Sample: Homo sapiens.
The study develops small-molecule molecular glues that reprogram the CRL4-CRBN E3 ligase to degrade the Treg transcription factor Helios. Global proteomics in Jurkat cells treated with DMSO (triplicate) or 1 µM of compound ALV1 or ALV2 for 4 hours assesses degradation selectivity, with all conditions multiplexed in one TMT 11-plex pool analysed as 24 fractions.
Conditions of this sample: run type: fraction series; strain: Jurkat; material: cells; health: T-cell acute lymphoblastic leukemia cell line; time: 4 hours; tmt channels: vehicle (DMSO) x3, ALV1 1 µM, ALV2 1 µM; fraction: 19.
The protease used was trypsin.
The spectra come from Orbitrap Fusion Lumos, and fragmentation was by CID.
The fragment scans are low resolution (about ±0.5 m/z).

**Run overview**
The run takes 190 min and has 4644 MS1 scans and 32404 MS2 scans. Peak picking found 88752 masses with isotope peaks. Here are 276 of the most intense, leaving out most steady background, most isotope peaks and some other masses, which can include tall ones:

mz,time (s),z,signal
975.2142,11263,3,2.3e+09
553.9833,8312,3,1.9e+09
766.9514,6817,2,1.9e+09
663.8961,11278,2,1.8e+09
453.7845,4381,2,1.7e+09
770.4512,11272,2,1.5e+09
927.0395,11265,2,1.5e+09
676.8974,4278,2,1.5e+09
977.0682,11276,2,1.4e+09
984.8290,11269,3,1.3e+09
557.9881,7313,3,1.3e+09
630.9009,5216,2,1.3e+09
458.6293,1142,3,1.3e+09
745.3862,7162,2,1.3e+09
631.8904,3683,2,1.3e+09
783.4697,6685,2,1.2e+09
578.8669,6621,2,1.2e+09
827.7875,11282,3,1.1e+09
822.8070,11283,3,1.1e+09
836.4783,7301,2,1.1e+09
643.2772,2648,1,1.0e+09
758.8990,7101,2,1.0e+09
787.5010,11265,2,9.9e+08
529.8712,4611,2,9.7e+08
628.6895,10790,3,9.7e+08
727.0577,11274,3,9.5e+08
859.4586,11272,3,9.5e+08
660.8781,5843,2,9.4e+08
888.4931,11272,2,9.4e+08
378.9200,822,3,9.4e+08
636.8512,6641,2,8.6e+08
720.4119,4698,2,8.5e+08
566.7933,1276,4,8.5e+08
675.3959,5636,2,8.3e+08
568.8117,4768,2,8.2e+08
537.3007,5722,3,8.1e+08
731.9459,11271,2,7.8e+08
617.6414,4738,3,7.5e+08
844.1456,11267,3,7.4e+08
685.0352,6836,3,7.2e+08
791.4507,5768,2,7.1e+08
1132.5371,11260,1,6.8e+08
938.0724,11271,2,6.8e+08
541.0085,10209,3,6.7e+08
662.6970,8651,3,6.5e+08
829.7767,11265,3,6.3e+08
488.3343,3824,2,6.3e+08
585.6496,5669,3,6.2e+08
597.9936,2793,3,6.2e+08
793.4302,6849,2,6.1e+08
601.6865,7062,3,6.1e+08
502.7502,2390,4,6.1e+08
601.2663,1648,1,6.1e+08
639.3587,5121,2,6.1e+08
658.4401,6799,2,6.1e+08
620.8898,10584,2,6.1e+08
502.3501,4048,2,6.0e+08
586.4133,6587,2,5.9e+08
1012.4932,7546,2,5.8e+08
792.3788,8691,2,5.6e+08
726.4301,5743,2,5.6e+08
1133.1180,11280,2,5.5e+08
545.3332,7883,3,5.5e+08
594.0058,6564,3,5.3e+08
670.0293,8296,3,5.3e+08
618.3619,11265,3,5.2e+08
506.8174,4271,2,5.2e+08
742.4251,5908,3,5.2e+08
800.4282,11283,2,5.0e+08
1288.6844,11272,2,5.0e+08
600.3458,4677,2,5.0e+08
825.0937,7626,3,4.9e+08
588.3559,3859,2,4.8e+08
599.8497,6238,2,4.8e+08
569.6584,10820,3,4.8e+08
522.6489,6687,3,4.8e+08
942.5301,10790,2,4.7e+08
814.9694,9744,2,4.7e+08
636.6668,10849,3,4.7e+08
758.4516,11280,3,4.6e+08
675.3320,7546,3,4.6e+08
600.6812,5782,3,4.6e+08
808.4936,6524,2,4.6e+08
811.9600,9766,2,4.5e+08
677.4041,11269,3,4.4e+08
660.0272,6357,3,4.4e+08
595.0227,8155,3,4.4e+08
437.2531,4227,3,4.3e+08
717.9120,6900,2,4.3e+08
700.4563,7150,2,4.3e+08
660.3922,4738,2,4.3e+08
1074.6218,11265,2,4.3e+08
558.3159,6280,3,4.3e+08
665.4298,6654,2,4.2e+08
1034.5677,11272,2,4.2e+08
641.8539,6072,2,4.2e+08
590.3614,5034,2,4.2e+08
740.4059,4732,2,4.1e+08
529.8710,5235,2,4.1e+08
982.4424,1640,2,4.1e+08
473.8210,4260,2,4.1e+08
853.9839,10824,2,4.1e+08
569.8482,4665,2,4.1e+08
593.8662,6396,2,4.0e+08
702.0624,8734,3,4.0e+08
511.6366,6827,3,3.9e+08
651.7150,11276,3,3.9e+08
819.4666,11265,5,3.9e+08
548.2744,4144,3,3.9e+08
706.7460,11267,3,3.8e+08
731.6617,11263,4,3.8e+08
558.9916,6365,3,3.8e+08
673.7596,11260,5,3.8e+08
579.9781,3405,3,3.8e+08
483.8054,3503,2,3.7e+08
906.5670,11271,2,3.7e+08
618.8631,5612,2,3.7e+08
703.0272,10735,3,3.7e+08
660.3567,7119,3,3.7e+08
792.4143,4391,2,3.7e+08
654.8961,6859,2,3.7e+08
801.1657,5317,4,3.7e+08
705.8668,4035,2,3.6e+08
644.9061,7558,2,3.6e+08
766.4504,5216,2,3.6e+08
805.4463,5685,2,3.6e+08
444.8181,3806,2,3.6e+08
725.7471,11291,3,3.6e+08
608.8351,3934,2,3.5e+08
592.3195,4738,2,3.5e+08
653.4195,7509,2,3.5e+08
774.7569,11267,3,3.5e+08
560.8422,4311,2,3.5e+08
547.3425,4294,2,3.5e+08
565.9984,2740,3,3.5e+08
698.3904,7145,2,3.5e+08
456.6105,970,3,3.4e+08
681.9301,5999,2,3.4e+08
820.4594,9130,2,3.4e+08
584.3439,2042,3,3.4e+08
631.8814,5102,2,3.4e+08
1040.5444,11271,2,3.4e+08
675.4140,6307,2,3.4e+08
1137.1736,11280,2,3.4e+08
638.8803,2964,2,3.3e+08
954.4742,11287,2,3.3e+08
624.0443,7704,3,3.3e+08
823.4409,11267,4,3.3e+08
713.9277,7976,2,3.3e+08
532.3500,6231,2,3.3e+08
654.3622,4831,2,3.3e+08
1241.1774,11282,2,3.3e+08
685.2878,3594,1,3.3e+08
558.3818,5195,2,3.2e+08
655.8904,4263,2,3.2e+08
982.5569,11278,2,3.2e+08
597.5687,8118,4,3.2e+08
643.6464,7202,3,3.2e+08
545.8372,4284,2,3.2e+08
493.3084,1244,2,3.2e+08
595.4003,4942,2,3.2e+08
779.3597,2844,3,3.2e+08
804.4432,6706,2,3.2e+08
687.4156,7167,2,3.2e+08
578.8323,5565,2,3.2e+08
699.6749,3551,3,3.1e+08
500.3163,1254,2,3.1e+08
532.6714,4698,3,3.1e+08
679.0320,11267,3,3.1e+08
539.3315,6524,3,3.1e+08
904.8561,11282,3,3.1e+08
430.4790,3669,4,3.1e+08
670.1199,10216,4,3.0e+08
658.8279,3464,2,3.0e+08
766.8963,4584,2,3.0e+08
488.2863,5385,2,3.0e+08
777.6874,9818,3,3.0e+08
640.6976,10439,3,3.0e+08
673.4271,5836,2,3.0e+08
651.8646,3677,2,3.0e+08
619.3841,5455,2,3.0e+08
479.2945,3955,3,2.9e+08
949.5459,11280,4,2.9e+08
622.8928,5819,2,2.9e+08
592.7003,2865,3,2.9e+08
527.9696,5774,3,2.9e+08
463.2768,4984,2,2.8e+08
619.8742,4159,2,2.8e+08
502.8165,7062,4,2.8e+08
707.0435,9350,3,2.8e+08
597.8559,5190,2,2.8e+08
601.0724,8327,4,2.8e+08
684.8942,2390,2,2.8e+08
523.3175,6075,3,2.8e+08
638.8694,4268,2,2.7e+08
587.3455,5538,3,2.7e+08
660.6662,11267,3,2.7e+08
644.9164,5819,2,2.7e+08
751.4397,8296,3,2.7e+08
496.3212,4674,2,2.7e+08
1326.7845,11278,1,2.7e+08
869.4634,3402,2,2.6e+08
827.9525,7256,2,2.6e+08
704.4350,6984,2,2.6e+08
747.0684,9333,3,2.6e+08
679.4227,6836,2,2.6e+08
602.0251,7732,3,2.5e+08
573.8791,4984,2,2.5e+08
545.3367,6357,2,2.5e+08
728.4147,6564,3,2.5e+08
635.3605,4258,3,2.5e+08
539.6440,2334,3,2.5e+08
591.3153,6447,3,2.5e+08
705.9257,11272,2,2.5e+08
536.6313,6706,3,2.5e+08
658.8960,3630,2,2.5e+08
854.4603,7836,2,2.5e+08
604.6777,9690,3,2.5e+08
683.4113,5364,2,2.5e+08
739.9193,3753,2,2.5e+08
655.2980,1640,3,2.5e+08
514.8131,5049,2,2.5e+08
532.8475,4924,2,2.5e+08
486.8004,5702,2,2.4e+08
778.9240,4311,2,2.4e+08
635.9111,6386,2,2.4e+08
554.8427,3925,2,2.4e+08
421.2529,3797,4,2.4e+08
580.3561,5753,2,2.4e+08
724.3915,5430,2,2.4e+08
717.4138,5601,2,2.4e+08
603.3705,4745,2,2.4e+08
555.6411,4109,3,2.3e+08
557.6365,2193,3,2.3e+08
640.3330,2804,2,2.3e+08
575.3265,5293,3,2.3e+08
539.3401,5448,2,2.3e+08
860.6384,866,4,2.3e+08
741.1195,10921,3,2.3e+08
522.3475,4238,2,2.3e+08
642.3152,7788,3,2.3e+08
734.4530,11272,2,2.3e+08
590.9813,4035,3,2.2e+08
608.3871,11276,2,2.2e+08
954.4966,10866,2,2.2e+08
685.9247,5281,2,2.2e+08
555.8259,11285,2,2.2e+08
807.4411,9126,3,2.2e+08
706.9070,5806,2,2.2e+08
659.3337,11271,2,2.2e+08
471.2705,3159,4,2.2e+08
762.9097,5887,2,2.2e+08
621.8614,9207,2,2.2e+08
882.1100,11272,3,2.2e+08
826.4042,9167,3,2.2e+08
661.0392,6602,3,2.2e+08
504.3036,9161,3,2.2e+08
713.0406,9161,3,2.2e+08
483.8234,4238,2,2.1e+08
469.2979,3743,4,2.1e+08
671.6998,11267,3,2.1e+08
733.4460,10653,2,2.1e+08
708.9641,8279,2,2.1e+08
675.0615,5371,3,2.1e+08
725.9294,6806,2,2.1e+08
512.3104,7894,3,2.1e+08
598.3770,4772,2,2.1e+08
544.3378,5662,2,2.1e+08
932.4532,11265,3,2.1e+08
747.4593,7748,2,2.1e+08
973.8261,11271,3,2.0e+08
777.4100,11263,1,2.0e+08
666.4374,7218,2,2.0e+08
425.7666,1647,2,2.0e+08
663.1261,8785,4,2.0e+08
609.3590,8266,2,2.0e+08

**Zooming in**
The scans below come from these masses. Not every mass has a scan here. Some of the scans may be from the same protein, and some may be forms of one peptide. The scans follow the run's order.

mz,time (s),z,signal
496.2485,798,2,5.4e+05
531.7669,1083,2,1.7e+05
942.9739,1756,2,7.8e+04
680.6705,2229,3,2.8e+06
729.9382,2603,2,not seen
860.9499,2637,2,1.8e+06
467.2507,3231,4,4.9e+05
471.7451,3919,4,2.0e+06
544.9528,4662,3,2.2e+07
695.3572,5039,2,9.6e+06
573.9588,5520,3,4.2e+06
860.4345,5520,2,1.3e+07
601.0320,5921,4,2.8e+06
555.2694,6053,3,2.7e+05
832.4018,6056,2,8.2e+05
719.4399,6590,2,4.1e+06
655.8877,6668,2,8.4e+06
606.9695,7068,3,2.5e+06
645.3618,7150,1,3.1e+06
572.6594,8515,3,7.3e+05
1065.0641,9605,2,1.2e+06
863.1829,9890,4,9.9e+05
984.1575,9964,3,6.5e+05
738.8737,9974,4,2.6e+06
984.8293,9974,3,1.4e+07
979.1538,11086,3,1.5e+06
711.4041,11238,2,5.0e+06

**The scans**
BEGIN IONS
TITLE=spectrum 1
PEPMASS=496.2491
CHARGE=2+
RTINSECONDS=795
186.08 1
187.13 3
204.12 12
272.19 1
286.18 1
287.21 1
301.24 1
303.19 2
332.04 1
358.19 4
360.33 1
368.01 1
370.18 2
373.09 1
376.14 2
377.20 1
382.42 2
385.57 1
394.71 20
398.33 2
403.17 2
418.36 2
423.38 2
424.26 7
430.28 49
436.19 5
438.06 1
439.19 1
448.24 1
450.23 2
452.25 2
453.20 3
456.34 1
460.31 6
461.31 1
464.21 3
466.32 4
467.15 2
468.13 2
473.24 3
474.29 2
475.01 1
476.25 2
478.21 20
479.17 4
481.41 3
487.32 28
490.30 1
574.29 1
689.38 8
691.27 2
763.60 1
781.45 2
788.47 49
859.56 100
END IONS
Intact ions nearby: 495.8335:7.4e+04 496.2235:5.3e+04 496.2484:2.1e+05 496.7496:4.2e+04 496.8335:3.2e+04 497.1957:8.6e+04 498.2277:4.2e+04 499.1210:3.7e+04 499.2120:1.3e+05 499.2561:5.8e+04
Putative peptide: [+229.1629]-AEGSDVAN
P(correct): 99%
Could also be: none
From: Pyruvate kinase PKM (PKM, P14618)
Ion assignments: y2-NH3 at 187.13, y2 at 204.12, b2 at 430.28, b3 at 487.32, b5 at 689.38, y7 at 691.27, b6 at 788.47, b7 at 859.56

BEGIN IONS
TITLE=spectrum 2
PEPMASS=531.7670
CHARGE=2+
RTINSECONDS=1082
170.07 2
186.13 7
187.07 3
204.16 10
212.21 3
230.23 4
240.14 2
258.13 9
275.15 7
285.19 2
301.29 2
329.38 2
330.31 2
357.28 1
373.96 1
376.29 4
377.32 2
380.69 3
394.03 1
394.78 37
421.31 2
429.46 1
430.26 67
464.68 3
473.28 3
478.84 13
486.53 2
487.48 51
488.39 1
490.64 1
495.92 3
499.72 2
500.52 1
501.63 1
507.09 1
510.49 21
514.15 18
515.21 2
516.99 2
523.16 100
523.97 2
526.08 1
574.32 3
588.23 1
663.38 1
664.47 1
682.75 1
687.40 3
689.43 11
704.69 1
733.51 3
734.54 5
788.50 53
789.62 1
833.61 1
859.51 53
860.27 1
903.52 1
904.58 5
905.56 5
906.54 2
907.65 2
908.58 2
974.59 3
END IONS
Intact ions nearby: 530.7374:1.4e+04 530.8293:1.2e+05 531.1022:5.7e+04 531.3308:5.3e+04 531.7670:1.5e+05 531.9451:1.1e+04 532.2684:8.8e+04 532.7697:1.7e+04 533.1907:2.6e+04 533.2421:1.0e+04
Against scan 1, this peptide measures about 71.04 Da heavier. Recurring here: scan 1's b2, b3, b5, b6 and b7. Shifted by that mass: scan 1's y2 to 275.15 (y3 here).
Putative peptide: [+229.1629]-AEGSDVANA
P(correct): 99%
Could also be: none
From: Pyruvate kinase PKM (PKM, P14618)
Ion assignments: y2-H2O at 186.13, y2 at 204.16, y3-NH3 at 258.13, y3 at 275.15, b1 at 301.29, b2 at 430.26, b3 at 487.48, b3 isotope at 488.39, parent-H2O++ at 523.16, b4 at 574.32, b5 at 689.43, b6 at 788.50, b6 isotope at 789.62, b7 at 859.51

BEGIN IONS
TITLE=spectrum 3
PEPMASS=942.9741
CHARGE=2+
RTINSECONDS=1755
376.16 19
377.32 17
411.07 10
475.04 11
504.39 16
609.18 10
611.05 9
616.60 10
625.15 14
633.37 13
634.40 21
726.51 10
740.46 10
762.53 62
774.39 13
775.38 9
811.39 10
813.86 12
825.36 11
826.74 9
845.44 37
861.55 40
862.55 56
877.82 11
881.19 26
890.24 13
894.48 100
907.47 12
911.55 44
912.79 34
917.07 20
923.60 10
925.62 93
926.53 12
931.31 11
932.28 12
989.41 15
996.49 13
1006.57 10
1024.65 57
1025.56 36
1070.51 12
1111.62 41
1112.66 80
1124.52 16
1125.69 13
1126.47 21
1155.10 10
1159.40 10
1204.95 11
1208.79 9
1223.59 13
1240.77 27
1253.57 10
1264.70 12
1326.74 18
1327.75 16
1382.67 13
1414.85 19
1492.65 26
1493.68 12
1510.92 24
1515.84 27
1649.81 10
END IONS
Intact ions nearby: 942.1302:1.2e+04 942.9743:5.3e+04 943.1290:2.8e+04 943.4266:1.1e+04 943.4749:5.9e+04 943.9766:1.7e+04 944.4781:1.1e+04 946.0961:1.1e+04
Putative peptide: LQETSSQSYVEEQK[+229.1629]
P(correct): 99%
Could also be: none
From: Protein KRI1 homolog (KRI1, Q8N9T8)
Ion assignments: y2 at 504.39, y3 at 633.37, y4 at 762.53, b7 at 774.39, y5 at 861.55, a9 at 996.49, y6-H2O or b9-H2O at 1006.57, y6 at 1024.65, y6 isotope at 1025.56, y7 at 1111.62, y9 at 1326.74, y9 isotope at 1327.75, b13-NH3 at 1492.65, b13-NH3 isotope at 1493.68

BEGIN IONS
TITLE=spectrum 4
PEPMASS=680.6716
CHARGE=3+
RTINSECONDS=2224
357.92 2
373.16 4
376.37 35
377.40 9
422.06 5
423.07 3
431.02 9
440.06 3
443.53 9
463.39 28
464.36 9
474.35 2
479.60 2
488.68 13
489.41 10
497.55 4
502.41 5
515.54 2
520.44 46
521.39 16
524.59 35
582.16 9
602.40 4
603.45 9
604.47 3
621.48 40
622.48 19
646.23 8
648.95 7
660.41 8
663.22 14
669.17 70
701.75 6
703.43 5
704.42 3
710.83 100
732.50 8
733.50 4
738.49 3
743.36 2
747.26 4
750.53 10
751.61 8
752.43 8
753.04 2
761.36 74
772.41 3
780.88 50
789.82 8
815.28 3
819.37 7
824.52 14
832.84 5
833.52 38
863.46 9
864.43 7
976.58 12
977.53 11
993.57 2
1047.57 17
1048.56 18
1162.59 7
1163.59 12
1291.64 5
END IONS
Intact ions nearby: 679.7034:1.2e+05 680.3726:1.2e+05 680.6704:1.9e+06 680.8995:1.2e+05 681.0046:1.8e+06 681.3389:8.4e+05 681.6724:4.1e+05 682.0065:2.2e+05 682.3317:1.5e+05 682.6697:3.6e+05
Putative peptide: [+229.1629]-ENETC[+57.0215]LADQETGSK[+229.1629]
P(correct): 99%
Could also be: none
From: Zinc finger protein 280D (ZNF280D, Q6N043)
Ion assignments: y1 at 376.37, y1 isotope at 377.40, y2 at 463.39, y2 isotope at 464.36, y7++ at 497.55, y3-H2O at 502.41, y3 at 520.44, y3 isotope at 521.39, b7++ at 524.59, b8++ at 582.16, b3 at 602.40, y4-H2O at 603.45, y4 at 621.48, y4 isotope at 622.48, b9++ at 646.23, y10-H2O++ at 660.41, y10++ at 669.17, b4 at 703.43, b4 isotope at 704.42, y5-H2O at 732.50, y5 at 750.53, b12++ at 789.82, b5 at 863.46, b6 at 976.58, y7 at 993.57, b7 at 1047.57, b8 at 1162.59

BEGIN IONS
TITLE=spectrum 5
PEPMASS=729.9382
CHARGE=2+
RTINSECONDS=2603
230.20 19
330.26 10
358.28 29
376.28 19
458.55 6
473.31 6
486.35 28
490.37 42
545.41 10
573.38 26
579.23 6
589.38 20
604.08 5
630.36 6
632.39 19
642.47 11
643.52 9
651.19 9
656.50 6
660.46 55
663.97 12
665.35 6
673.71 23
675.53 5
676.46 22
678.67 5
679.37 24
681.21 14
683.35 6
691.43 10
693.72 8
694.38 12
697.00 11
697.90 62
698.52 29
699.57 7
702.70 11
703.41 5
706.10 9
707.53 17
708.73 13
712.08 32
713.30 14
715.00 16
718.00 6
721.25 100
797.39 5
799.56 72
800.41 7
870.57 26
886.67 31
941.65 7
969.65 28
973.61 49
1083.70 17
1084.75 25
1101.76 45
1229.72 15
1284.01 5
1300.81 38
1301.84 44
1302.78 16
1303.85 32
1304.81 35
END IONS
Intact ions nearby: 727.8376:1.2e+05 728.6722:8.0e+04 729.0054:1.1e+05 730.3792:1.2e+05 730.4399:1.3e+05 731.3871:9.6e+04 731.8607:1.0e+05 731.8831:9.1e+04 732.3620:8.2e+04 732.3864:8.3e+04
Putative peptide: [+229.1629]-QQSSPLVNK[+229.1629]
P(correct): 99%
Could also be: none
From: G patch domain-containing protein 1 (GPATCH1, Q9BRR8)
Ion assignments: a1 at 330.26, b1 at 358.28, y1 at 376.28, a2 at 458.55, y2-NH3 at 473.31, b2 at 486.35, y2 at 490.37, a3 at 545.41, b3 at 573.38, y3 at 589.38, a4 at 632.39, b4-H2O at 642.47, b4 at 660.46, parent-H2O++ at 721.25, y5 at 799.56, y5 isotope at 800.41, b6 at 870.57, y6 at 886.67, a7 at 941.65, b7 at 969.65, y7 at 973.61, b8 at 1083.70, y8-NH3 at 1084.75, y8 at 1101.76

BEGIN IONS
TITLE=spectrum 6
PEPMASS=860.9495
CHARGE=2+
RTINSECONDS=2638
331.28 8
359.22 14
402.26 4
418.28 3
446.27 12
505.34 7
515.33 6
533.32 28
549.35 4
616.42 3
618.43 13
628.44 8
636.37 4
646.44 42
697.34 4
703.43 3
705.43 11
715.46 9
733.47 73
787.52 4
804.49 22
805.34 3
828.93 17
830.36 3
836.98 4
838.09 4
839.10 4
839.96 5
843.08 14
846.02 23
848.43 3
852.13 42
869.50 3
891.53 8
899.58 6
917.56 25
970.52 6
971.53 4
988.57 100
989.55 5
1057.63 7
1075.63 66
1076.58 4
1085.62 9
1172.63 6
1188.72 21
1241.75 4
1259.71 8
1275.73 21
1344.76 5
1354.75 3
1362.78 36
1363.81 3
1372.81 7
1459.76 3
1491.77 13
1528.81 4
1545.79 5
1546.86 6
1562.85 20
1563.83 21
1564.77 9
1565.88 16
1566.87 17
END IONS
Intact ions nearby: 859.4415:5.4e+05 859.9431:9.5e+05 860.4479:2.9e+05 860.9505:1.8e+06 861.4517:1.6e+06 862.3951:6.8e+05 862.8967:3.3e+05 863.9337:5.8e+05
Putative peptide: [+229.1629]-ESSLSPSPASSISSR
P(correct): 99%
Could also be: none
From: Nuclear factor of activated T-cells, cytoplasmic 3 (NFATC3, Q12968)
Ion assignments: b1 at 359.22, a2 at 418.28, b2 at 446.27, a3 at 505.34, b3-H2O at 515.33, b3 at 533.32, y5 at 549.35, a4 or y6-H2O at 618.43, b4-H2O at 628.44, y6 at 636.37, b4 at 646.44, a5 at 705.43, b5-H2O at 715.46, b5 at 733.47, y8-NH3 at 787.52, y8 at 804.49, y8 isotope at 805.34, parent-H2O++ at 852.13, y9 at 891.53, b7-H2O at 899.58, b7 at 917.56, y10-H2O at 970.52, y10 at 988.57, y10 isotope at 989.55, y11 at 1075.63, y11 isotope at 1076.58, b9 at 1085.62, b10 at 1172.63, y12 at 1188.72, b11-H2O at 1241.75, b11 at 1259.71, y13 at 1275.73, b12-H2O at 1354.75, y14 at 1362.78, y14 isotope at 1363.81, b12 at 1372.81, b13 at 1459.76, b14-H2O at 1528.81, b14 at 1546.86

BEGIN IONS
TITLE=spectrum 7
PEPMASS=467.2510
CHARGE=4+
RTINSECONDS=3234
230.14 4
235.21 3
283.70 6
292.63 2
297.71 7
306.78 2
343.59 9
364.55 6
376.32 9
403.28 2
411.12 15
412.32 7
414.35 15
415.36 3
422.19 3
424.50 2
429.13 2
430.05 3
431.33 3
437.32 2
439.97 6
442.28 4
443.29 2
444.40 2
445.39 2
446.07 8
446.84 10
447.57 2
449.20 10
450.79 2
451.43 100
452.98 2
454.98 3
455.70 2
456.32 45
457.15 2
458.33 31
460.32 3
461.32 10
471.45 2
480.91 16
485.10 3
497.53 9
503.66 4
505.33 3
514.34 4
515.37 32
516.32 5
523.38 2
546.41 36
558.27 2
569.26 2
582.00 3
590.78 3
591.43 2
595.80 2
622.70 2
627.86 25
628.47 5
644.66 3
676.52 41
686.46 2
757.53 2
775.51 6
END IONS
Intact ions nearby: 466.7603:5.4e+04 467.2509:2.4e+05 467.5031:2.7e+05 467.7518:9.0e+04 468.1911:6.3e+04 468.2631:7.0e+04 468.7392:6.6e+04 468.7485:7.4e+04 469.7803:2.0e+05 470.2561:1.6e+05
Putative peptide: [+229.1629]-IATPYMHHYM[+15.9949]K[+229.1629]
P(correct): 99%
Could also be: none
From: Zinc finger protein 280D (ZNF280D, Q6N043)
Ion assignments: y1 at 376.32, b2 at 414.35, b2 isotope at 415.36, y8+++ at 451.43, y5++ at 480.91, y2-H2O at 505.33, b3 at 515.37, b3 isotope at 516.32, y2 at 523.38, y6++ at 546.41, y7++ at 627.86, y8++ at 676.52, y3 at 686.46, b5-H2O at 757.53, b5 at 775.51

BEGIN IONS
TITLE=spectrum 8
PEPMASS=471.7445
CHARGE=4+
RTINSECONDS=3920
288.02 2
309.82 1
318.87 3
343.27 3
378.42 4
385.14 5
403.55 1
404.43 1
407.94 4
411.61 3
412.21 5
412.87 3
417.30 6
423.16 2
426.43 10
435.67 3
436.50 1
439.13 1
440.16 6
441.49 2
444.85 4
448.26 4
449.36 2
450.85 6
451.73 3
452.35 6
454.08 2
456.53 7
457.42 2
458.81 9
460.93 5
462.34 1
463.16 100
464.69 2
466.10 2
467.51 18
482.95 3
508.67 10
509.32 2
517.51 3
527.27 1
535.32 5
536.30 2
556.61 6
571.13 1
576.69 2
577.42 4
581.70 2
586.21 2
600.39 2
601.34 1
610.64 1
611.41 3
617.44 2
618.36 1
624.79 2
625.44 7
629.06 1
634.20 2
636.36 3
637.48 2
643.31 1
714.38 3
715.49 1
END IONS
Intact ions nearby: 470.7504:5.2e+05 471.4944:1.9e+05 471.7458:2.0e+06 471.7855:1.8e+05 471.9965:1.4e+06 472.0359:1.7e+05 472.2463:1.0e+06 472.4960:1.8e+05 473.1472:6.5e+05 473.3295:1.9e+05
Putative peptide: [+229.1629]-LPC[+57.0215]NHIFHTSC[+57.0215]LR
P(correct): 99%
Could also be: none
From: E3 ubiquitin-protein ligase synoviolin (SYVN1, Q86TM6)
Ion assignments: b1 at 343.27, b5++ at 426.43, y3 at 448.26, parent-H2O++++ at 467.51, y4 at 535.32, y4 isotope at 536.30, y5 at 636.36, b4 at 714.38, b4 isotope at 715.49

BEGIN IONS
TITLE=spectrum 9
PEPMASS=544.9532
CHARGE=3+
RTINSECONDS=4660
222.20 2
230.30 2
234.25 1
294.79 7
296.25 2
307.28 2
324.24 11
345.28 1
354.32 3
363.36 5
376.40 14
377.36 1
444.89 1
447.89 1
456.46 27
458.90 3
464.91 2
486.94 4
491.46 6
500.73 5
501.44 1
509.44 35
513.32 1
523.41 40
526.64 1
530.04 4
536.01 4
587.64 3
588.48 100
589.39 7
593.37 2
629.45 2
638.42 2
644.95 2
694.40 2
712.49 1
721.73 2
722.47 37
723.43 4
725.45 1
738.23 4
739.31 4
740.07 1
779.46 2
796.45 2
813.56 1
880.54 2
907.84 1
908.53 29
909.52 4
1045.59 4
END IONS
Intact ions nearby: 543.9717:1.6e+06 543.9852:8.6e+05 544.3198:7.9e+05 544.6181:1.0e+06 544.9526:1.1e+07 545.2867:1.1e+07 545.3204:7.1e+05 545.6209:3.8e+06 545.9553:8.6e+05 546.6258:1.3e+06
Putative peptide: [+229.1629]-DTFEWHPDK[+229.1629]
P(correct): 99%
Could also be: none
From: G patch domain-containing protein 1 (GPATCH1, Q9BRR8)
Ion assignments: y3++ at 294.79, y4-H2O++ at 354.32, y4++ at 363.36, y1 at 376.40, y1 isotope at 377.36, y5++ at 456.46, y2 at 491.46, b6++ at 523.41, y3 at 588.48, y3 isotope at 589.39, b3 at 593.37, y8++ at 644.95, b4 at 722.47, b4 isotope at 723.43, b5 at 908.53, b5 isotope at 909.52, b6 at 1045.59

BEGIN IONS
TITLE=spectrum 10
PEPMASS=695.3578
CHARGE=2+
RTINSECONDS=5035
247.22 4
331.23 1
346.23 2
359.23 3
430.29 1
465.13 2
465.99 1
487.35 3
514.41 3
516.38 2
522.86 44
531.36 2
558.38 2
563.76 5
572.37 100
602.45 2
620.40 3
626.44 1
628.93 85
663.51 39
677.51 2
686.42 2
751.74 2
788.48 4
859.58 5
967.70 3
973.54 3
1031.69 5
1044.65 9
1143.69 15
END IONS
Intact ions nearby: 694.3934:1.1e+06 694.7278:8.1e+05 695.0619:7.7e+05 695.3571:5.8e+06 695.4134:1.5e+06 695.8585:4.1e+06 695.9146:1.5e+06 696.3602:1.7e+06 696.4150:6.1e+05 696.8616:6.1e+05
Compared with scan 2, this peptide measures about 327.18 Da heavier. Recurring here: scan 2's b2, b3, b6 and b7. Moved by the same mass: that scan's y2 to 531.36 (y5 here), y3 to 602.45 (y6 here).
Putative peptide: [+229.1629]-AEGSDVANAVLD
P(correct): 90%
Could also be: none
From: Pyruvate kinase PKM (PKM, P14618)
Ion assignments: y2 at 247.22, y3 at 346.23, b2 at 430.29, b3 at 487.35, y5-NH3 at 514.41, y5 at 531.36, y6 at 602.45, b6 at 788.48, b7 at 859.58, b8 at 973.54, b9 at 1044.65, b10 at 1143.69

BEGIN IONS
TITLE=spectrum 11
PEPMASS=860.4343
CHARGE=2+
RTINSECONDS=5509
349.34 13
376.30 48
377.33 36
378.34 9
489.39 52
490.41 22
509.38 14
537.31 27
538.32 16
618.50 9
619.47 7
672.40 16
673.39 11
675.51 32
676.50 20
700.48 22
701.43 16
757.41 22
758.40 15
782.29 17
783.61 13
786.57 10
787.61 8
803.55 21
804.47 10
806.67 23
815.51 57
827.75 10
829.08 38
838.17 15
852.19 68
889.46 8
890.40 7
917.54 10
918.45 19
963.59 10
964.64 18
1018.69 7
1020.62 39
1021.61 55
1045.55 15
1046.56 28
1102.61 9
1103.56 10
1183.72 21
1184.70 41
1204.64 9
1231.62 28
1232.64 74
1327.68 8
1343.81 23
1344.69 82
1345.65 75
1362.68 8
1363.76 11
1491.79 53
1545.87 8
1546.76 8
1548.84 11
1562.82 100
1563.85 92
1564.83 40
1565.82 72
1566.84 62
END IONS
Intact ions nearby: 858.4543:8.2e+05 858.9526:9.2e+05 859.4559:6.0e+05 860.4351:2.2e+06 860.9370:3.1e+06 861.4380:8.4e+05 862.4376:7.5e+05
Putative peptide: [+229.1629]-FC[+57.0215]YGC[+57.0215]QGELK[+229.1629]
P(correct): 99%
Could also be: none
From: General transcription factor IIH subunit 2-like protein (GTF2H2C, Q6P1K8) (or a close relative)
Ion assignments: a1 at 349.34, y1 at 376.30, y2 at 489.39, y2 isotope at 490.41, a2 at 509.38, b2 at 537.31, y3 at 618.50, a3 at 672.40, y4 at 675.51, b3 at 700.48, b4 at 757.41, y5-NH3 at 786.57, y5 at 803.55, y5 isotope at 804.47, a5 at 889.46, b5 at 917.54, y6 at 963.59, y7 at 1020.62, b6 at 1045.55, b7 at 1102.61, y8 at 1183.72, b8 at 1231.62, b9-NH3 at 1327.68, y9 at 1343.81, b9 at 1344.69, b9 isotope at 1345.65

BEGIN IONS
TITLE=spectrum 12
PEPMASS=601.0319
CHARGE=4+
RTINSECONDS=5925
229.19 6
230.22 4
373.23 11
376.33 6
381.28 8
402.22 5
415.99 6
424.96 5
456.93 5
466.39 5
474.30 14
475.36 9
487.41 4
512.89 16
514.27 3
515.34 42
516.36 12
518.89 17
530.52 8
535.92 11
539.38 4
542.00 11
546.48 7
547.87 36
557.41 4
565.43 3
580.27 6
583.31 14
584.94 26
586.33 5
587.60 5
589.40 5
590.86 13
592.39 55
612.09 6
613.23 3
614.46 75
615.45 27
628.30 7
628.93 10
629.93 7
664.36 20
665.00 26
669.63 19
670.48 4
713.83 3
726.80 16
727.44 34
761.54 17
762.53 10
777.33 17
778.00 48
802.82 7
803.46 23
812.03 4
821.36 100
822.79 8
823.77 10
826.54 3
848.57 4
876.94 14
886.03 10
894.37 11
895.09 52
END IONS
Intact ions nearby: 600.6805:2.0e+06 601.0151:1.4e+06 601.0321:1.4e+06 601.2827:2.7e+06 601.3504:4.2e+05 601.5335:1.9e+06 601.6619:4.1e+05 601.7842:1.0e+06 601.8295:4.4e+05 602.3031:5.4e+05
Putative peptide: [+229.1629]-DGIVFSTDDYFHHQDGYR
P(correct): 99%
Could also be: none
From: NEDD4-binding protein 2-like 2 (N4BP2L2, Q92802)
Ion assignments: b2 at 402.22, a3 at 487.41, b3 at 515.34, b3 isotope at 516.36, y12+++ at 518.89, y13+++ at 547.87, y9++ at 612.09, b4 at 614.46, b4 isotope at 615.45, y10++ at 669.63, y11++ at 726.80, b5 at 761.54, b5 isotope at 762.53, y12++ at 777.33, b6 at 848.57, y14++ or y7-H2O at 894.37

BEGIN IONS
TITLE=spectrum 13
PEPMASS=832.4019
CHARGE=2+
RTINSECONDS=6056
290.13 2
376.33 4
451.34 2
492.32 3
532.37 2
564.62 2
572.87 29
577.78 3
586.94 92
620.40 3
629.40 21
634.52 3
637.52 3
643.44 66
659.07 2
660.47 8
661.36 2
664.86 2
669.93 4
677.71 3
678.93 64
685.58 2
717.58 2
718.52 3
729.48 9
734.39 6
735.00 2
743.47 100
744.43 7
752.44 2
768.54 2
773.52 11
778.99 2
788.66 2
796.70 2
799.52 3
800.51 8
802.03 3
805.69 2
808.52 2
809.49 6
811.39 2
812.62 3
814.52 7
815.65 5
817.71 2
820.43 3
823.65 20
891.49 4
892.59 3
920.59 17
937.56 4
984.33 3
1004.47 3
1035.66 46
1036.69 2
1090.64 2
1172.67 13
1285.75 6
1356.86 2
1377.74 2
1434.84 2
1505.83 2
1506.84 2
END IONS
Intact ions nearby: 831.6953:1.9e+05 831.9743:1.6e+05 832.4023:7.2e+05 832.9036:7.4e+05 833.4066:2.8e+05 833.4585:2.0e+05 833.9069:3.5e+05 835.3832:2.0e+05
Putative peptide: [+229.1629]-GSGTQLFDHIAEC[+57.0215]
P(correct): 99%
Could also be: none
From: Hexokinase-2 (HK2, P52789)
Ion assignments: y2-H2O at 290.13, y4 at 492.32, b4 at 532.37, b9++ at 586.94, y5 at 629.40, b5-NH3 or b10++ at 643.44, b5 at 660.47, b5 isotope at 661.36, b11++ at 678.93, b12++ at 743.47, b6 at 773.52, parent-H2O++ at 823.65, y7 at 891.49, b7 at 920.59, y8 at 1004.47, b8 at 1035.66, b8 isotope at 1036.69, b9 at 1172.67, b10 at 1285.75, b11 at 1356.86, y12 at 1377.74

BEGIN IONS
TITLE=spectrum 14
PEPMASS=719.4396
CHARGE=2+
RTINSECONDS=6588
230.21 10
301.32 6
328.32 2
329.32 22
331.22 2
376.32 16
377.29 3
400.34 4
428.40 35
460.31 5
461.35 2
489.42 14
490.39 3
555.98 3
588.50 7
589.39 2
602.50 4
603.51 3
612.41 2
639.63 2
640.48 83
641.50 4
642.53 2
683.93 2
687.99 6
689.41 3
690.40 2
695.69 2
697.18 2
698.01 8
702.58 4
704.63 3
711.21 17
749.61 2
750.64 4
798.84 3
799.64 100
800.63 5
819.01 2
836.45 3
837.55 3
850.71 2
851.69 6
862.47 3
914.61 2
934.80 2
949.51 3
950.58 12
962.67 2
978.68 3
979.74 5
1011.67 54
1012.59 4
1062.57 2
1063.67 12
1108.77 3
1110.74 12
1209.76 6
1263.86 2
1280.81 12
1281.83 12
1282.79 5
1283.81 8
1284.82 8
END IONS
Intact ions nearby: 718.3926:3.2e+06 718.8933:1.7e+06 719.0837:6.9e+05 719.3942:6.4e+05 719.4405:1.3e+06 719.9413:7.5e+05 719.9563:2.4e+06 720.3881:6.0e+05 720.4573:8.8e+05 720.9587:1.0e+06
Putative peptide: [+229.1629]-TEQTFILK[+229.1629]
P(correct): 90%
Could also be: none
From: Ribosomal protein S6 kinase delta-1 (RPS6KC1, Q96S38)
Ion assignments: b1 at 331.22, y1 at 376.32, y1 isotope at 377.29, b2 at 460.31, b2 isotope at 461.35, y2 at 489.42, y2 isotope at 490.39, b3 at 588.50, b3 isotope at 589.39, y3 at 602.50, b4 at 689.41, y4 at 749.61, b5 at 836.45, b6 at 949.51, y6 at 978.68, b7 at 1062.57

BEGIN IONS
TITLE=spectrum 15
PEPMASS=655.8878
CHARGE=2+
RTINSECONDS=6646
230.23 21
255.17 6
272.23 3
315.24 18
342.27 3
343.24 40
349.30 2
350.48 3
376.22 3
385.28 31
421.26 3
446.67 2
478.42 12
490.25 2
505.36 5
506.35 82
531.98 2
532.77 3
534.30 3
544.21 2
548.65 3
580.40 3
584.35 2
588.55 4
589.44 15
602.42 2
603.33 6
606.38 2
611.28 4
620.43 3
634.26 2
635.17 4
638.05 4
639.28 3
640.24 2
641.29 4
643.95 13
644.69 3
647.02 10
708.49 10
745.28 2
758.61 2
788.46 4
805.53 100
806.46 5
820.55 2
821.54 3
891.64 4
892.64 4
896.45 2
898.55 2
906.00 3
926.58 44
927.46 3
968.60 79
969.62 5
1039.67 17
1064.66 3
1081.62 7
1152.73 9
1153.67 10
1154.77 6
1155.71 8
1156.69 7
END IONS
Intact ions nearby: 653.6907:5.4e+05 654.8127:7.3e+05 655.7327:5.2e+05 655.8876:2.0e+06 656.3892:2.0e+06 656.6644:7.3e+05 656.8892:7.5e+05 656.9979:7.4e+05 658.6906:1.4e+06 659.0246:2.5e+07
Putative peptide: [+229.1629]-IYPPPELPR
P(correct): 99%
Could also be: none
From: G patch domain-containing protein 1 (GPATCH1, Q9BRR8)
Ion assignments: y2-NH3 at 255.17, y2 at 272.23, a1 at 315.24, b1 at 343.24, y3 at 385.28, a2 at 478.42, b2 at 506.35, b3 at 603.33, parent-H2O++ at 647.02, y6 at 708.49, y7-NH3 at 788.46, y7 at 805.53, y7 isotope at 806.46, a6 at 898.55, b6 at 926.58, b6 isotope at 927.46, y8 at 968.60, y8 isotope at 969.62, b7 at 1039.67

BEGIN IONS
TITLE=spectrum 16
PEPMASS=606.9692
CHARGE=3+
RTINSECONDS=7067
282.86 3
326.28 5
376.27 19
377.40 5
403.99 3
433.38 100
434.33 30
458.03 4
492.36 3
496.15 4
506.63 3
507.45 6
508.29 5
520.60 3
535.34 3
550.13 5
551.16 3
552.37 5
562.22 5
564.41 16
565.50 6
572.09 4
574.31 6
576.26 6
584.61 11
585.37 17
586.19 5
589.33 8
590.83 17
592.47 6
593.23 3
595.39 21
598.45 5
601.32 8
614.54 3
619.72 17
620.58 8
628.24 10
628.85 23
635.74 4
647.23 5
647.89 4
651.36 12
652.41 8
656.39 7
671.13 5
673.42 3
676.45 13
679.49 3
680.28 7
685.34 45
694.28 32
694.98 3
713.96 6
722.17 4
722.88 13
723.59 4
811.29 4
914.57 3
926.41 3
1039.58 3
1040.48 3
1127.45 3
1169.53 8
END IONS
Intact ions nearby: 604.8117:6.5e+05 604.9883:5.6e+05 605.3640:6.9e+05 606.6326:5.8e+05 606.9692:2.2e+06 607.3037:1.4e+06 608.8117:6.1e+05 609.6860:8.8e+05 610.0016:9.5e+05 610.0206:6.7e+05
Putative peptide: NSDMHLLDLESMGK[+229.1629]
P(correct): 99%
Could also be: none
From: Rab GTPase-activating protein 1 (RABGAP1, Q9Y3P9)
Ion assignments: y1 at 376.27, y1 isotope at 377.40, y2 at 433.38, y2 isotope at 434.33, y3 at 564.41, y3 isotope at 565.50, b10++ at 584.61, b5 at 585.37, b5 isotope at 586.19, parent-H2O+++ at 601.32, b11-H2O++ or b11-NH3++ at 619.72, b11++ at 628.24, y4 at 651.36, b12++ at 694.28, b7 at 811.29, b8 at 926.41, b9 at 1039.58

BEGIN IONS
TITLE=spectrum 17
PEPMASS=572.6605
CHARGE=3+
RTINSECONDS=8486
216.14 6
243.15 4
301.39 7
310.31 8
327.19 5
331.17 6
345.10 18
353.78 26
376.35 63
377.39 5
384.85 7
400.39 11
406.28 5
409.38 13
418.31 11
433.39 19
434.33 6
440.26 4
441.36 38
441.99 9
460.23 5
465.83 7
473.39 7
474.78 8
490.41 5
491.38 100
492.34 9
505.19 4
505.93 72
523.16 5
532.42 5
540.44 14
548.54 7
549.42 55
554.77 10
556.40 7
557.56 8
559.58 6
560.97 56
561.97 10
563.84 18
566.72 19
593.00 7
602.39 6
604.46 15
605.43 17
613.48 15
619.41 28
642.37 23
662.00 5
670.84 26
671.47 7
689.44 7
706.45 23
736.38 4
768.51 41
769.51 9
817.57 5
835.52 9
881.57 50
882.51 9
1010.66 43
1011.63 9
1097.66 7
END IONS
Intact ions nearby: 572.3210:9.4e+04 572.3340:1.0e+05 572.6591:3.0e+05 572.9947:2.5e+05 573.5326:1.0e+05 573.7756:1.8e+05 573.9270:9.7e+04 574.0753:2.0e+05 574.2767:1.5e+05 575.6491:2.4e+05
Putative peptide: [+229.1629]-LYVYIESQDK[+229.1629]
P(correct): 99%
Could also be: none
From: Vacuolar protein sorting-associated protein 53 homolog (VPS53, Q5VIR6)
Ion assignments: y3++ at 310.31, y4++ at 353.78, y1 at 376.35, y1 isotope at 377.39, y5-H2O++ at 409.38, y5++ at 418.31, b5++ at 441.36, y6-H2O++ at 465.83, y2-H2O at 473.39, y6++ at 474.78, y2 at 491.38, y2 isotope at 492.34, b6++ at 505.93, b7-H2O++ at 540.44, b7++ at 549.42, y7++ at 556.40, parent-H2O+++ at 566.72, y3-NH3 at 602.39, b8-H2O++ at 604.46, b3 at 605.43, b8++ at 613.48, y3 at 619.41, b9-H2O++ at 662.00, b9++ at 670.84, y4-NH3 at 689.44, y4 at 706.45, b4 at 768.51, b4 isotope at 769.51, y5 at 835.52, b5 at 881.57, b5 isotope at 882.51, b6 at 1010.66, b6 isotope at 1011.63, b7 at 1097.66

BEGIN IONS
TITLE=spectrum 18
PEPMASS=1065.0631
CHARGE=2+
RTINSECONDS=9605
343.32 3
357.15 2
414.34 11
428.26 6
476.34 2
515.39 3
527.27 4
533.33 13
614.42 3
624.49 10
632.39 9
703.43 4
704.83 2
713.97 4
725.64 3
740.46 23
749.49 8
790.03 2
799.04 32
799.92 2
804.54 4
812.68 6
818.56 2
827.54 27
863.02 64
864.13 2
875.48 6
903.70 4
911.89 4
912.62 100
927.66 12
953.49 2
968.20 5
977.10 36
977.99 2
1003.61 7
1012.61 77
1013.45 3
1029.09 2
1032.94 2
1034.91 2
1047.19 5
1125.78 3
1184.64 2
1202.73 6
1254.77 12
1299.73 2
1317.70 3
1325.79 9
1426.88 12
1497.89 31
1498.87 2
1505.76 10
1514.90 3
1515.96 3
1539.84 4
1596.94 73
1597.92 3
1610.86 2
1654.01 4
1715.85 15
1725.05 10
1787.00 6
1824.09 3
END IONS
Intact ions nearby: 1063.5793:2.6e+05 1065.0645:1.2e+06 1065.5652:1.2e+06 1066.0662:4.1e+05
Putative peptide: [+229.1629]-LAPITSDPTEATAVGAVEAS
P(correct): 99%
Could also be: none
From: Pyruvate kinase PKM (PKM, P14618)
Ion assignments: b1 at 343.32, b2 at 414.34, y5 at 476.34, y6-H2O at 515.39, y6 at 533.33, y7-H2O at 614.42, b4 at 624.49, y7 at 632.39, y8 at 703.43, b5 at 725.64, y9 at 804.54, b6 at 812.68, y10 at 875.48, b7 at 927.66, b9 at 1125.78, y13-H2O at 1184.64, y13 at 1202.73, b10 at 1254.77, y14-H2O at 1299.73, y14 at 1317.70, b11 at 1325.79, b12 at 1426.88, b13 at 1497.89, b13 isotope at 1498.87, y16 at 1505.76, b14 at 1596.94, b14 isotope at 1597.92, b15 at 1654.01, y18 at 1715.85, b16 at 1725.05, y19 at 1787.00, b17 at 1824.09

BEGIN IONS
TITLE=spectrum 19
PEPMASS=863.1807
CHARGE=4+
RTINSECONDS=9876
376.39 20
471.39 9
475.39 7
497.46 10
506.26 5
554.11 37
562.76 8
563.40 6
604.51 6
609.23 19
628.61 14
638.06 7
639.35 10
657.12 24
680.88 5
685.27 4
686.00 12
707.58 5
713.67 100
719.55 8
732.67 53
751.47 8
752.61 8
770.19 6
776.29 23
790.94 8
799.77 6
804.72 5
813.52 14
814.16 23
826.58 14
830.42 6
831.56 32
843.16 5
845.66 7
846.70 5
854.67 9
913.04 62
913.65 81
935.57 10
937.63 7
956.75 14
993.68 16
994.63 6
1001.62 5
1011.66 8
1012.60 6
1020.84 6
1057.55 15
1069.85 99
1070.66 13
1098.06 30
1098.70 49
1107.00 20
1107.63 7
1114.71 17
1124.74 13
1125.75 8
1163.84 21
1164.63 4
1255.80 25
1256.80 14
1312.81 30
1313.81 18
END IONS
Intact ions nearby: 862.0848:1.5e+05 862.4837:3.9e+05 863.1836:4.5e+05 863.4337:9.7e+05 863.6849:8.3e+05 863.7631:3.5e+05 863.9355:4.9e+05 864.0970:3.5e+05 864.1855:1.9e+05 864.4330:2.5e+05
Putative peptide: [+229.1629]-QLPALDGSLMGPESPPAQEEEAPVS[+79.9663]PHK[+229.1629]
P(correct): 75%
Could also be: none
From: Protein KRI1 homolog (KRI1, Q8N9T8), if the peptide is right
Ion assignments: y1 at 376.39, b2 at 471.39, y14+++ at 609.23, b10++ at 628.61, b4 at 639.35, b11++ at 657.12, y17+++ at 713.67, y18+++ at 732.67, y19+++ at 776.29, b14-H2O++ at 804.72, b14++ at 813.52, y14++ at 913.04, y15++ at 956.75, b8-H2O at 993.68, b8 at 1011.66, b8 isotope at 1012.60, y17++ at 1069.85, y18++ at 1098.06, b9-NH3 at 1107.63, y19-H3PO4++ at 1114.71, b9 at 1124.74, b9 isotope at 1125.75, y19++ at 1163.84, b10 at 1255.80, b10 isotope at 1256.80, b11 at 1312.81, b11 isotope at 1313.81

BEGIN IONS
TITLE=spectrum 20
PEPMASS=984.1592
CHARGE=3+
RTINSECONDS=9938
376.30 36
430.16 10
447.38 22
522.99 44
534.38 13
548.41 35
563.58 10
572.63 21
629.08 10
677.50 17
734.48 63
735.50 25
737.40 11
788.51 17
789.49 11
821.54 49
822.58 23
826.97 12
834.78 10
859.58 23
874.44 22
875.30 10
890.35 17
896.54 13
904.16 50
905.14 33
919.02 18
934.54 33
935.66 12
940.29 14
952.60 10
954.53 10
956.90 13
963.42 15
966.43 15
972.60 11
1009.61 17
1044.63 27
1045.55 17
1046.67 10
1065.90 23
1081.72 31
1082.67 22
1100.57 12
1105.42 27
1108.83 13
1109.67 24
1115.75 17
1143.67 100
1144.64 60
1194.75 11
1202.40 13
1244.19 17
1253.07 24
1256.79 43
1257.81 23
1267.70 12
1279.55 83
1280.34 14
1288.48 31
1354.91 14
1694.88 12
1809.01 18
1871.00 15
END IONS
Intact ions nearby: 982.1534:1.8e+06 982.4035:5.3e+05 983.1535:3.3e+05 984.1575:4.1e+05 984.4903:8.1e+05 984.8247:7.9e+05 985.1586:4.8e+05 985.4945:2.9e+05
Relative to scan 10, the neutral mass is about 1560.75 Da heavier. The peaks in common include that scan's b6, b7, b9 and b10.
Putative peptide: [+229.1629]-AEGSDVANAVLD[-18.0106]GADC[+57.0215]IM[+15.9949]LSGETAK[+229.1629]
P(correct): 55%
Could also be: [+229.1629]-AEGSDVANAVLDGAD[-18.0106]C[+57.0215]IM[+15.9949]LSGETAK[+229.1629], probability 35%
Localization is not certain.
From: Pyruvate kinase PKM (PKM, P14618)
Ion assignments for the leading candidate: y1 at 376.30, y2 at 447.38, b9++ at 522.99, y3 at 548.41, b11++ at 629.08, y4 at 677.50, y5 at 734.48, y5 isotope at 735.50, b6 at 788.51, b6 isotope at 789.49, y6 at 821.54, y6 isotope at 822.58, b7 at 859.58, y7 at 934.54, b9 at 1044.63, b9 isotope at 1045.55, b19++ at 1065.90, y8 at 1081.72, y8 isotope at 1082.67, b10 at 1143.67, b10 isotope at 1144.64, y9 at 1194.75, b22++ at 1202.40, b11 at 1256.79, b11 isotope at 1257.81, b24++ at 1288.48, y10 at 1354.91, y14 at 1694.88

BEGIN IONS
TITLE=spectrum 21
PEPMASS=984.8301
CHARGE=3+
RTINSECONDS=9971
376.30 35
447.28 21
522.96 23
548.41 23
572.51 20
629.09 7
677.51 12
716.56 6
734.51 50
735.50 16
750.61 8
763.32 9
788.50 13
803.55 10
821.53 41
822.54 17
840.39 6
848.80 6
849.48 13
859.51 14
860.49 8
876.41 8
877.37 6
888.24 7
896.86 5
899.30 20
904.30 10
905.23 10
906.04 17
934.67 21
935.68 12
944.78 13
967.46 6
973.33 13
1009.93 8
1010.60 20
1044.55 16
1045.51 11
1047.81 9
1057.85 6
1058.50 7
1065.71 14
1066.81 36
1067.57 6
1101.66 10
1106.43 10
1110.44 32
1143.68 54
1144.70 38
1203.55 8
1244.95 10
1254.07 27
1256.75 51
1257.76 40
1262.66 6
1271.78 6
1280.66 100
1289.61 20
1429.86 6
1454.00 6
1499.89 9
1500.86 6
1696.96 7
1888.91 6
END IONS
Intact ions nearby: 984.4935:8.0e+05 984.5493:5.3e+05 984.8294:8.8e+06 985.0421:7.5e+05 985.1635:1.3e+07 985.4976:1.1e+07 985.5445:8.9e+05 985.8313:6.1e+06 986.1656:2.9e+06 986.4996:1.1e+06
Against scan 10, this peptide measures about 1562.77 Da heavier. Recurring here: that scan's b6, b7, b9 and b10.
Putative peptide: [+229.1629]-AEGSDVANAVLDGADC[+57.0215]IMLSGETAK[+229.1629]
P(correct): 99%
Could also be: none
From: Pyruvate kinase PKM (PKM, P14618)
Ion assignments: y1 at 376.30, y2 at 447.28, b9++ at 522.96, y3 at 548.41, b10++ at 572.51, b11++ at 629.09, y4 at 677.51, y5-H2O at 716.56, y5 at 734.51, y5 isotope at 735.50, b14++ at 750.61, y12++ at 763.32, b6 at 788.50, y6-H2O at 803.55, y6 at 821.53, y6 isotope at 822.54, y14++ at 848.80, b7 at 859.51, b7 isotope at 860.49, b16++ at 888.24, y7 at 934.67, y7 isotope at 935.68, b17++ at 944.78, b18++ at 1009.93, b9 at 1044.55, b9 isotope at 1045.51, y18++ at 1047.81, y8 at 1065.71, b19++ at 1066.81, b20++ at 1110.44, b10 at 1143.68, b10 isotope at 1144.70, b23-H2O++ at 1244.95, b11 at 1256.75, b11 isotope at 1257.76, b14 at 1499.89, b14 isotope at 1500.86, y14 at 1696.96

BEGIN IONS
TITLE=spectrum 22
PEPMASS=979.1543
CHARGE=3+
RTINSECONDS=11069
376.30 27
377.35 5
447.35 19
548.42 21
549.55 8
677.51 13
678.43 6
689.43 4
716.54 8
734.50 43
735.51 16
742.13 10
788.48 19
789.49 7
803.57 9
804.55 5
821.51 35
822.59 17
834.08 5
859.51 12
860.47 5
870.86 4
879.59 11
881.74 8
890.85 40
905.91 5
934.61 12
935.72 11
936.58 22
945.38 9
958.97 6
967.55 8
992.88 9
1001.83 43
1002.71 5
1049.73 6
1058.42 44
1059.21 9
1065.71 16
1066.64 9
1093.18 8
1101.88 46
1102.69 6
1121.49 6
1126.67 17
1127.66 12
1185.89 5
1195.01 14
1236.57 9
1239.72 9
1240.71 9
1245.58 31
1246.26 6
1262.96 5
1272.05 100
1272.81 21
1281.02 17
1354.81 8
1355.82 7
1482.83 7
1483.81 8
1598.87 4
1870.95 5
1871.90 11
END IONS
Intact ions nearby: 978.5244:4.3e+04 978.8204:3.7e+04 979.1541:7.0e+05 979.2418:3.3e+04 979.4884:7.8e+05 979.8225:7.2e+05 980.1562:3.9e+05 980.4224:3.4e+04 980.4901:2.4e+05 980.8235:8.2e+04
Compared with scan 21, the neutral mass is about 17.03 Da lighter. Recurring here: scan 21's y1, y2, y3, y4, y5, y6, y7 and y8. Shifted by that mass, divided by the ion's charge: scan 21's b10 to 1126.67, b11 to 1239.72, b14 to 1482.83, b14++ to 742.13, b16++ to 879.59.
Putative peptide: [+229.1629]-AEGSDVAN[-17.0265]AVLDGADC[+57.0215]IMLSGETAK[+229.1629]
P(correct): 70%
Could also be: none
From: Pyruvate kinase PKM (PKM, P14618), if the peptide is right
Ion assignments: y1 at 376.30, y1 isotope at 377.35, y2 at 447.35, y3 at 548.42, y3 isotope at 549.55, y4 at 677.51, y4 isotope at 678.43, b5 at 689.43, y5-H2O at 716.54, y5 at 734.50, y5 isotope at 735.51, b14++ at 742.13, b6 at 788.48, b6 isotope at 789.49, y6-H2O at 803.57, y6 at 821.51, y6 isotope at 822.59, b7 at 859.51, b7 isotope at 860.47, b16++ at 879.59, y7 at 934.61, b18++ at 1001.83, b19++ at 1058.42, y8 at 1065.71, y8 isotope at 1066.64, b20++ at 1101.88, b10 at 1126.67, b10 isotope at 1127.66, b22++ at 1195.01, b11 at 1239.72, b24++ at 1281.02, b12 at 1354.81, b12 isotope at 1355.82, b14 at 1482.83, b14 isotope at 1483.81, b17 at 1870.95

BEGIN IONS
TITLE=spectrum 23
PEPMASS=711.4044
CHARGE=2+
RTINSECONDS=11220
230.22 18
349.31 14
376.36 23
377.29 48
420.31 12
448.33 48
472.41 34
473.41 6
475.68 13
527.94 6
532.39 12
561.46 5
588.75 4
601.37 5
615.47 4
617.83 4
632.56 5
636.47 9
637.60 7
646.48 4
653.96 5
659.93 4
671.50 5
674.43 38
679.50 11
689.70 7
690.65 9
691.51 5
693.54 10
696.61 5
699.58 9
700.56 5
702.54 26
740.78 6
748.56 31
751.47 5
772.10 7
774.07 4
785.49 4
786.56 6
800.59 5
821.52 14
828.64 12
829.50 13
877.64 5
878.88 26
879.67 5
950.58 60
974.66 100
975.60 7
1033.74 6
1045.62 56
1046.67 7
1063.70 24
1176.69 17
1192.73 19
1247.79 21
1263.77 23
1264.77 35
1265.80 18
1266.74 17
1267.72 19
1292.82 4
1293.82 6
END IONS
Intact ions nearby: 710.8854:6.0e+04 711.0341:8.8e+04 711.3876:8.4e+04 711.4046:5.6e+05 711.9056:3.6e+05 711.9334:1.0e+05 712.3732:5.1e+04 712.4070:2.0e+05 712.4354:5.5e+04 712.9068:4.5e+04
Putative peptide: [+229.1629]-FAPEFELLAR
P(correct): 99%
Could also be: none
From: DnaJ homolog subfamily C member 10 (DNAJC10, Q8IXB1)
Ion assignments: a1 at 349.31, b1 at 377.29, a2 at 420.31, b2 at 448.33, y4 at 472.41, y4 isotope at 473.41, y5 at 601.37, a4 at 646.48, b4 at 674.43, parent-H2O++ at 702.54, y6 at 748.56, b5 at 821.52, y7 at 877.64, b6 at 950.58, y8 at 974.66, y8 isotope at 975.60, y9 at 1045.62, y9 isotope at 1046.67, b7 at 1063.70, b8 at 1176.69, b9 at 1247.79

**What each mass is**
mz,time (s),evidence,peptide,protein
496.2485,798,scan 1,[+229.1629]-AEGSDVAN,PKM
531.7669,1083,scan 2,[+229.1629]-AEGSDVANA,PKM
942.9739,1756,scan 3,LQETSSQSYVEEQK[+229.1629],KRI1
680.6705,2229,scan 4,[+229.1629]-ENETC[+57.0215]LADQETGSK[+229.1629],ZNF280D
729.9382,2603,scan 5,[+229.1629]-QQSSPLVNK[+229.1629],GPATCH1
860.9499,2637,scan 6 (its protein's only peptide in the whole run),[+229.1629]-ESSLSPSPASSISSR,NFATC3 (rests on one peptide)
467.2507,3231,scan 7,[+229.1629]-IATPYMHHYM[+15.9949]K[+229.1629],ZNF280D
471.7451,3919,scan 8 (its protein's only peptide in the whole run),[+229.1629]-LPC[+57.0215]NHIFHTSC[+57.0215]LR,SYVN1 (rests on one peptide)
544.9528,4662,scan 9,[+229.1629]-DTFEWHPDK[+229.1629],GPATCH1
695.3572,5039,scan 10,[+229.1629]-AEGSDVANAVLD,PKM
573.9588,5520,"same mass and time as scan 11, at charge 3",[+229.1629]-FC[+57.0215]YGC[+57.0215]QGELK[+229.1629],GTF2H2C (or a close relative)
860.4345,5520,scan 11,[+229.1629]-FC[+57.0215]YGC[+57.0215]QGELK[+229.1629],GTF2H2C (or a close relative)
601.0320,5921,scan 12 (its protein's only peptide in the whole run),[+229.1629]-DGIVFSTDDYFHHQDGYR,N4BP2L2 (rests on one peptide)
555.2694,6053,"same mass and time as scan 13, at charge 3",[+229.1629]-GSGTQLFDHIAEC[+57.0215],HK2
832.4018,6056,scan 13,[+229.1629]-GSGTQLFDHIAEC[+57.0215],HK2
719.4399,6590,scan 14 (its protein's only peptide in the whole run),[+229.1629]-TEQTFILK[+229.1629],RPS6KC1 (rests on one peptide)
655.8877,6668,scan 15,[+229.1629]-IYPPPELPR,GPATCH1
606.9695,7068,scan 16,NSDMHLLDLESMGK[+229.1629],RABGAP1
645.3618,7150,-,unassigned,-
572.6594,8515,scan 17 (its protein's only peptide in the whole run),[+229.1629]-LYVYIESQDK[+229.1629],VPS53 (rests on one peptide)
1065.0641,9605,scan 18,[+229.1629]-LAPITSDPTEATAVGAVEAS,PKM
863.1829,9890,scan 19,[+229.1629]-QLPALDGSLMGPESPPAQEEEAPVS[+79.9663]PHK[+229.1629] (uncertain),"KRI1, if the peptide is right"
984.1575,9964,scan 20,[+229.1629]-AEGSDVANAVLD[-18.0106]GADC[+57.0215]IM[+15.9949]LSGETAK[+229.1629] (site uncertain),PKM
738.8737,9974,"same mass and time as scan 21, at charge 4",[+229.1629]-AEGSDVANAVLDGADC[+57.0215]IMLSGETAK[+229.1629],PKM
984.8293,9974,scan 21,[+229.1629]-AEGSDVANAVLDGADC[+57.0215]IMLSGETAK[+229.1629],PKM
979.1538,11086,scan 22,[+229.1629]-AEGSDVAN[-17.0265]AVLDGADC[+57.0215]IMLSGETAK[+229.1629] (uncertain),"PKM, if the peptide is right"
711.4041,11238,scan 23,[+229.1629]-FAPEFELLAR,DNAJC10

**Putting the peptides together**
- Scans 1, 2, 10, 18, 20 and 21: 5 peptides of Pyruvate kinase PKM (PKM, P14618). These scans cover residues 343-367 and 401-420 of its 531 residues. Scan 22 may belong here too.
- Scans 4 and 7: 2 peptides of Zinc finger protein 280D (ZNF280D, Q6N043). These scans cover residues 458-468 and 809-822 of its 979 residues.
- Scans 5, 9 and 15: 3 peptides of G patch domain-containing protein 1 (GPATCH1, Q9BRR8). These scans cover residues 361-369, 609-617 and 712-720 of its 931 residues.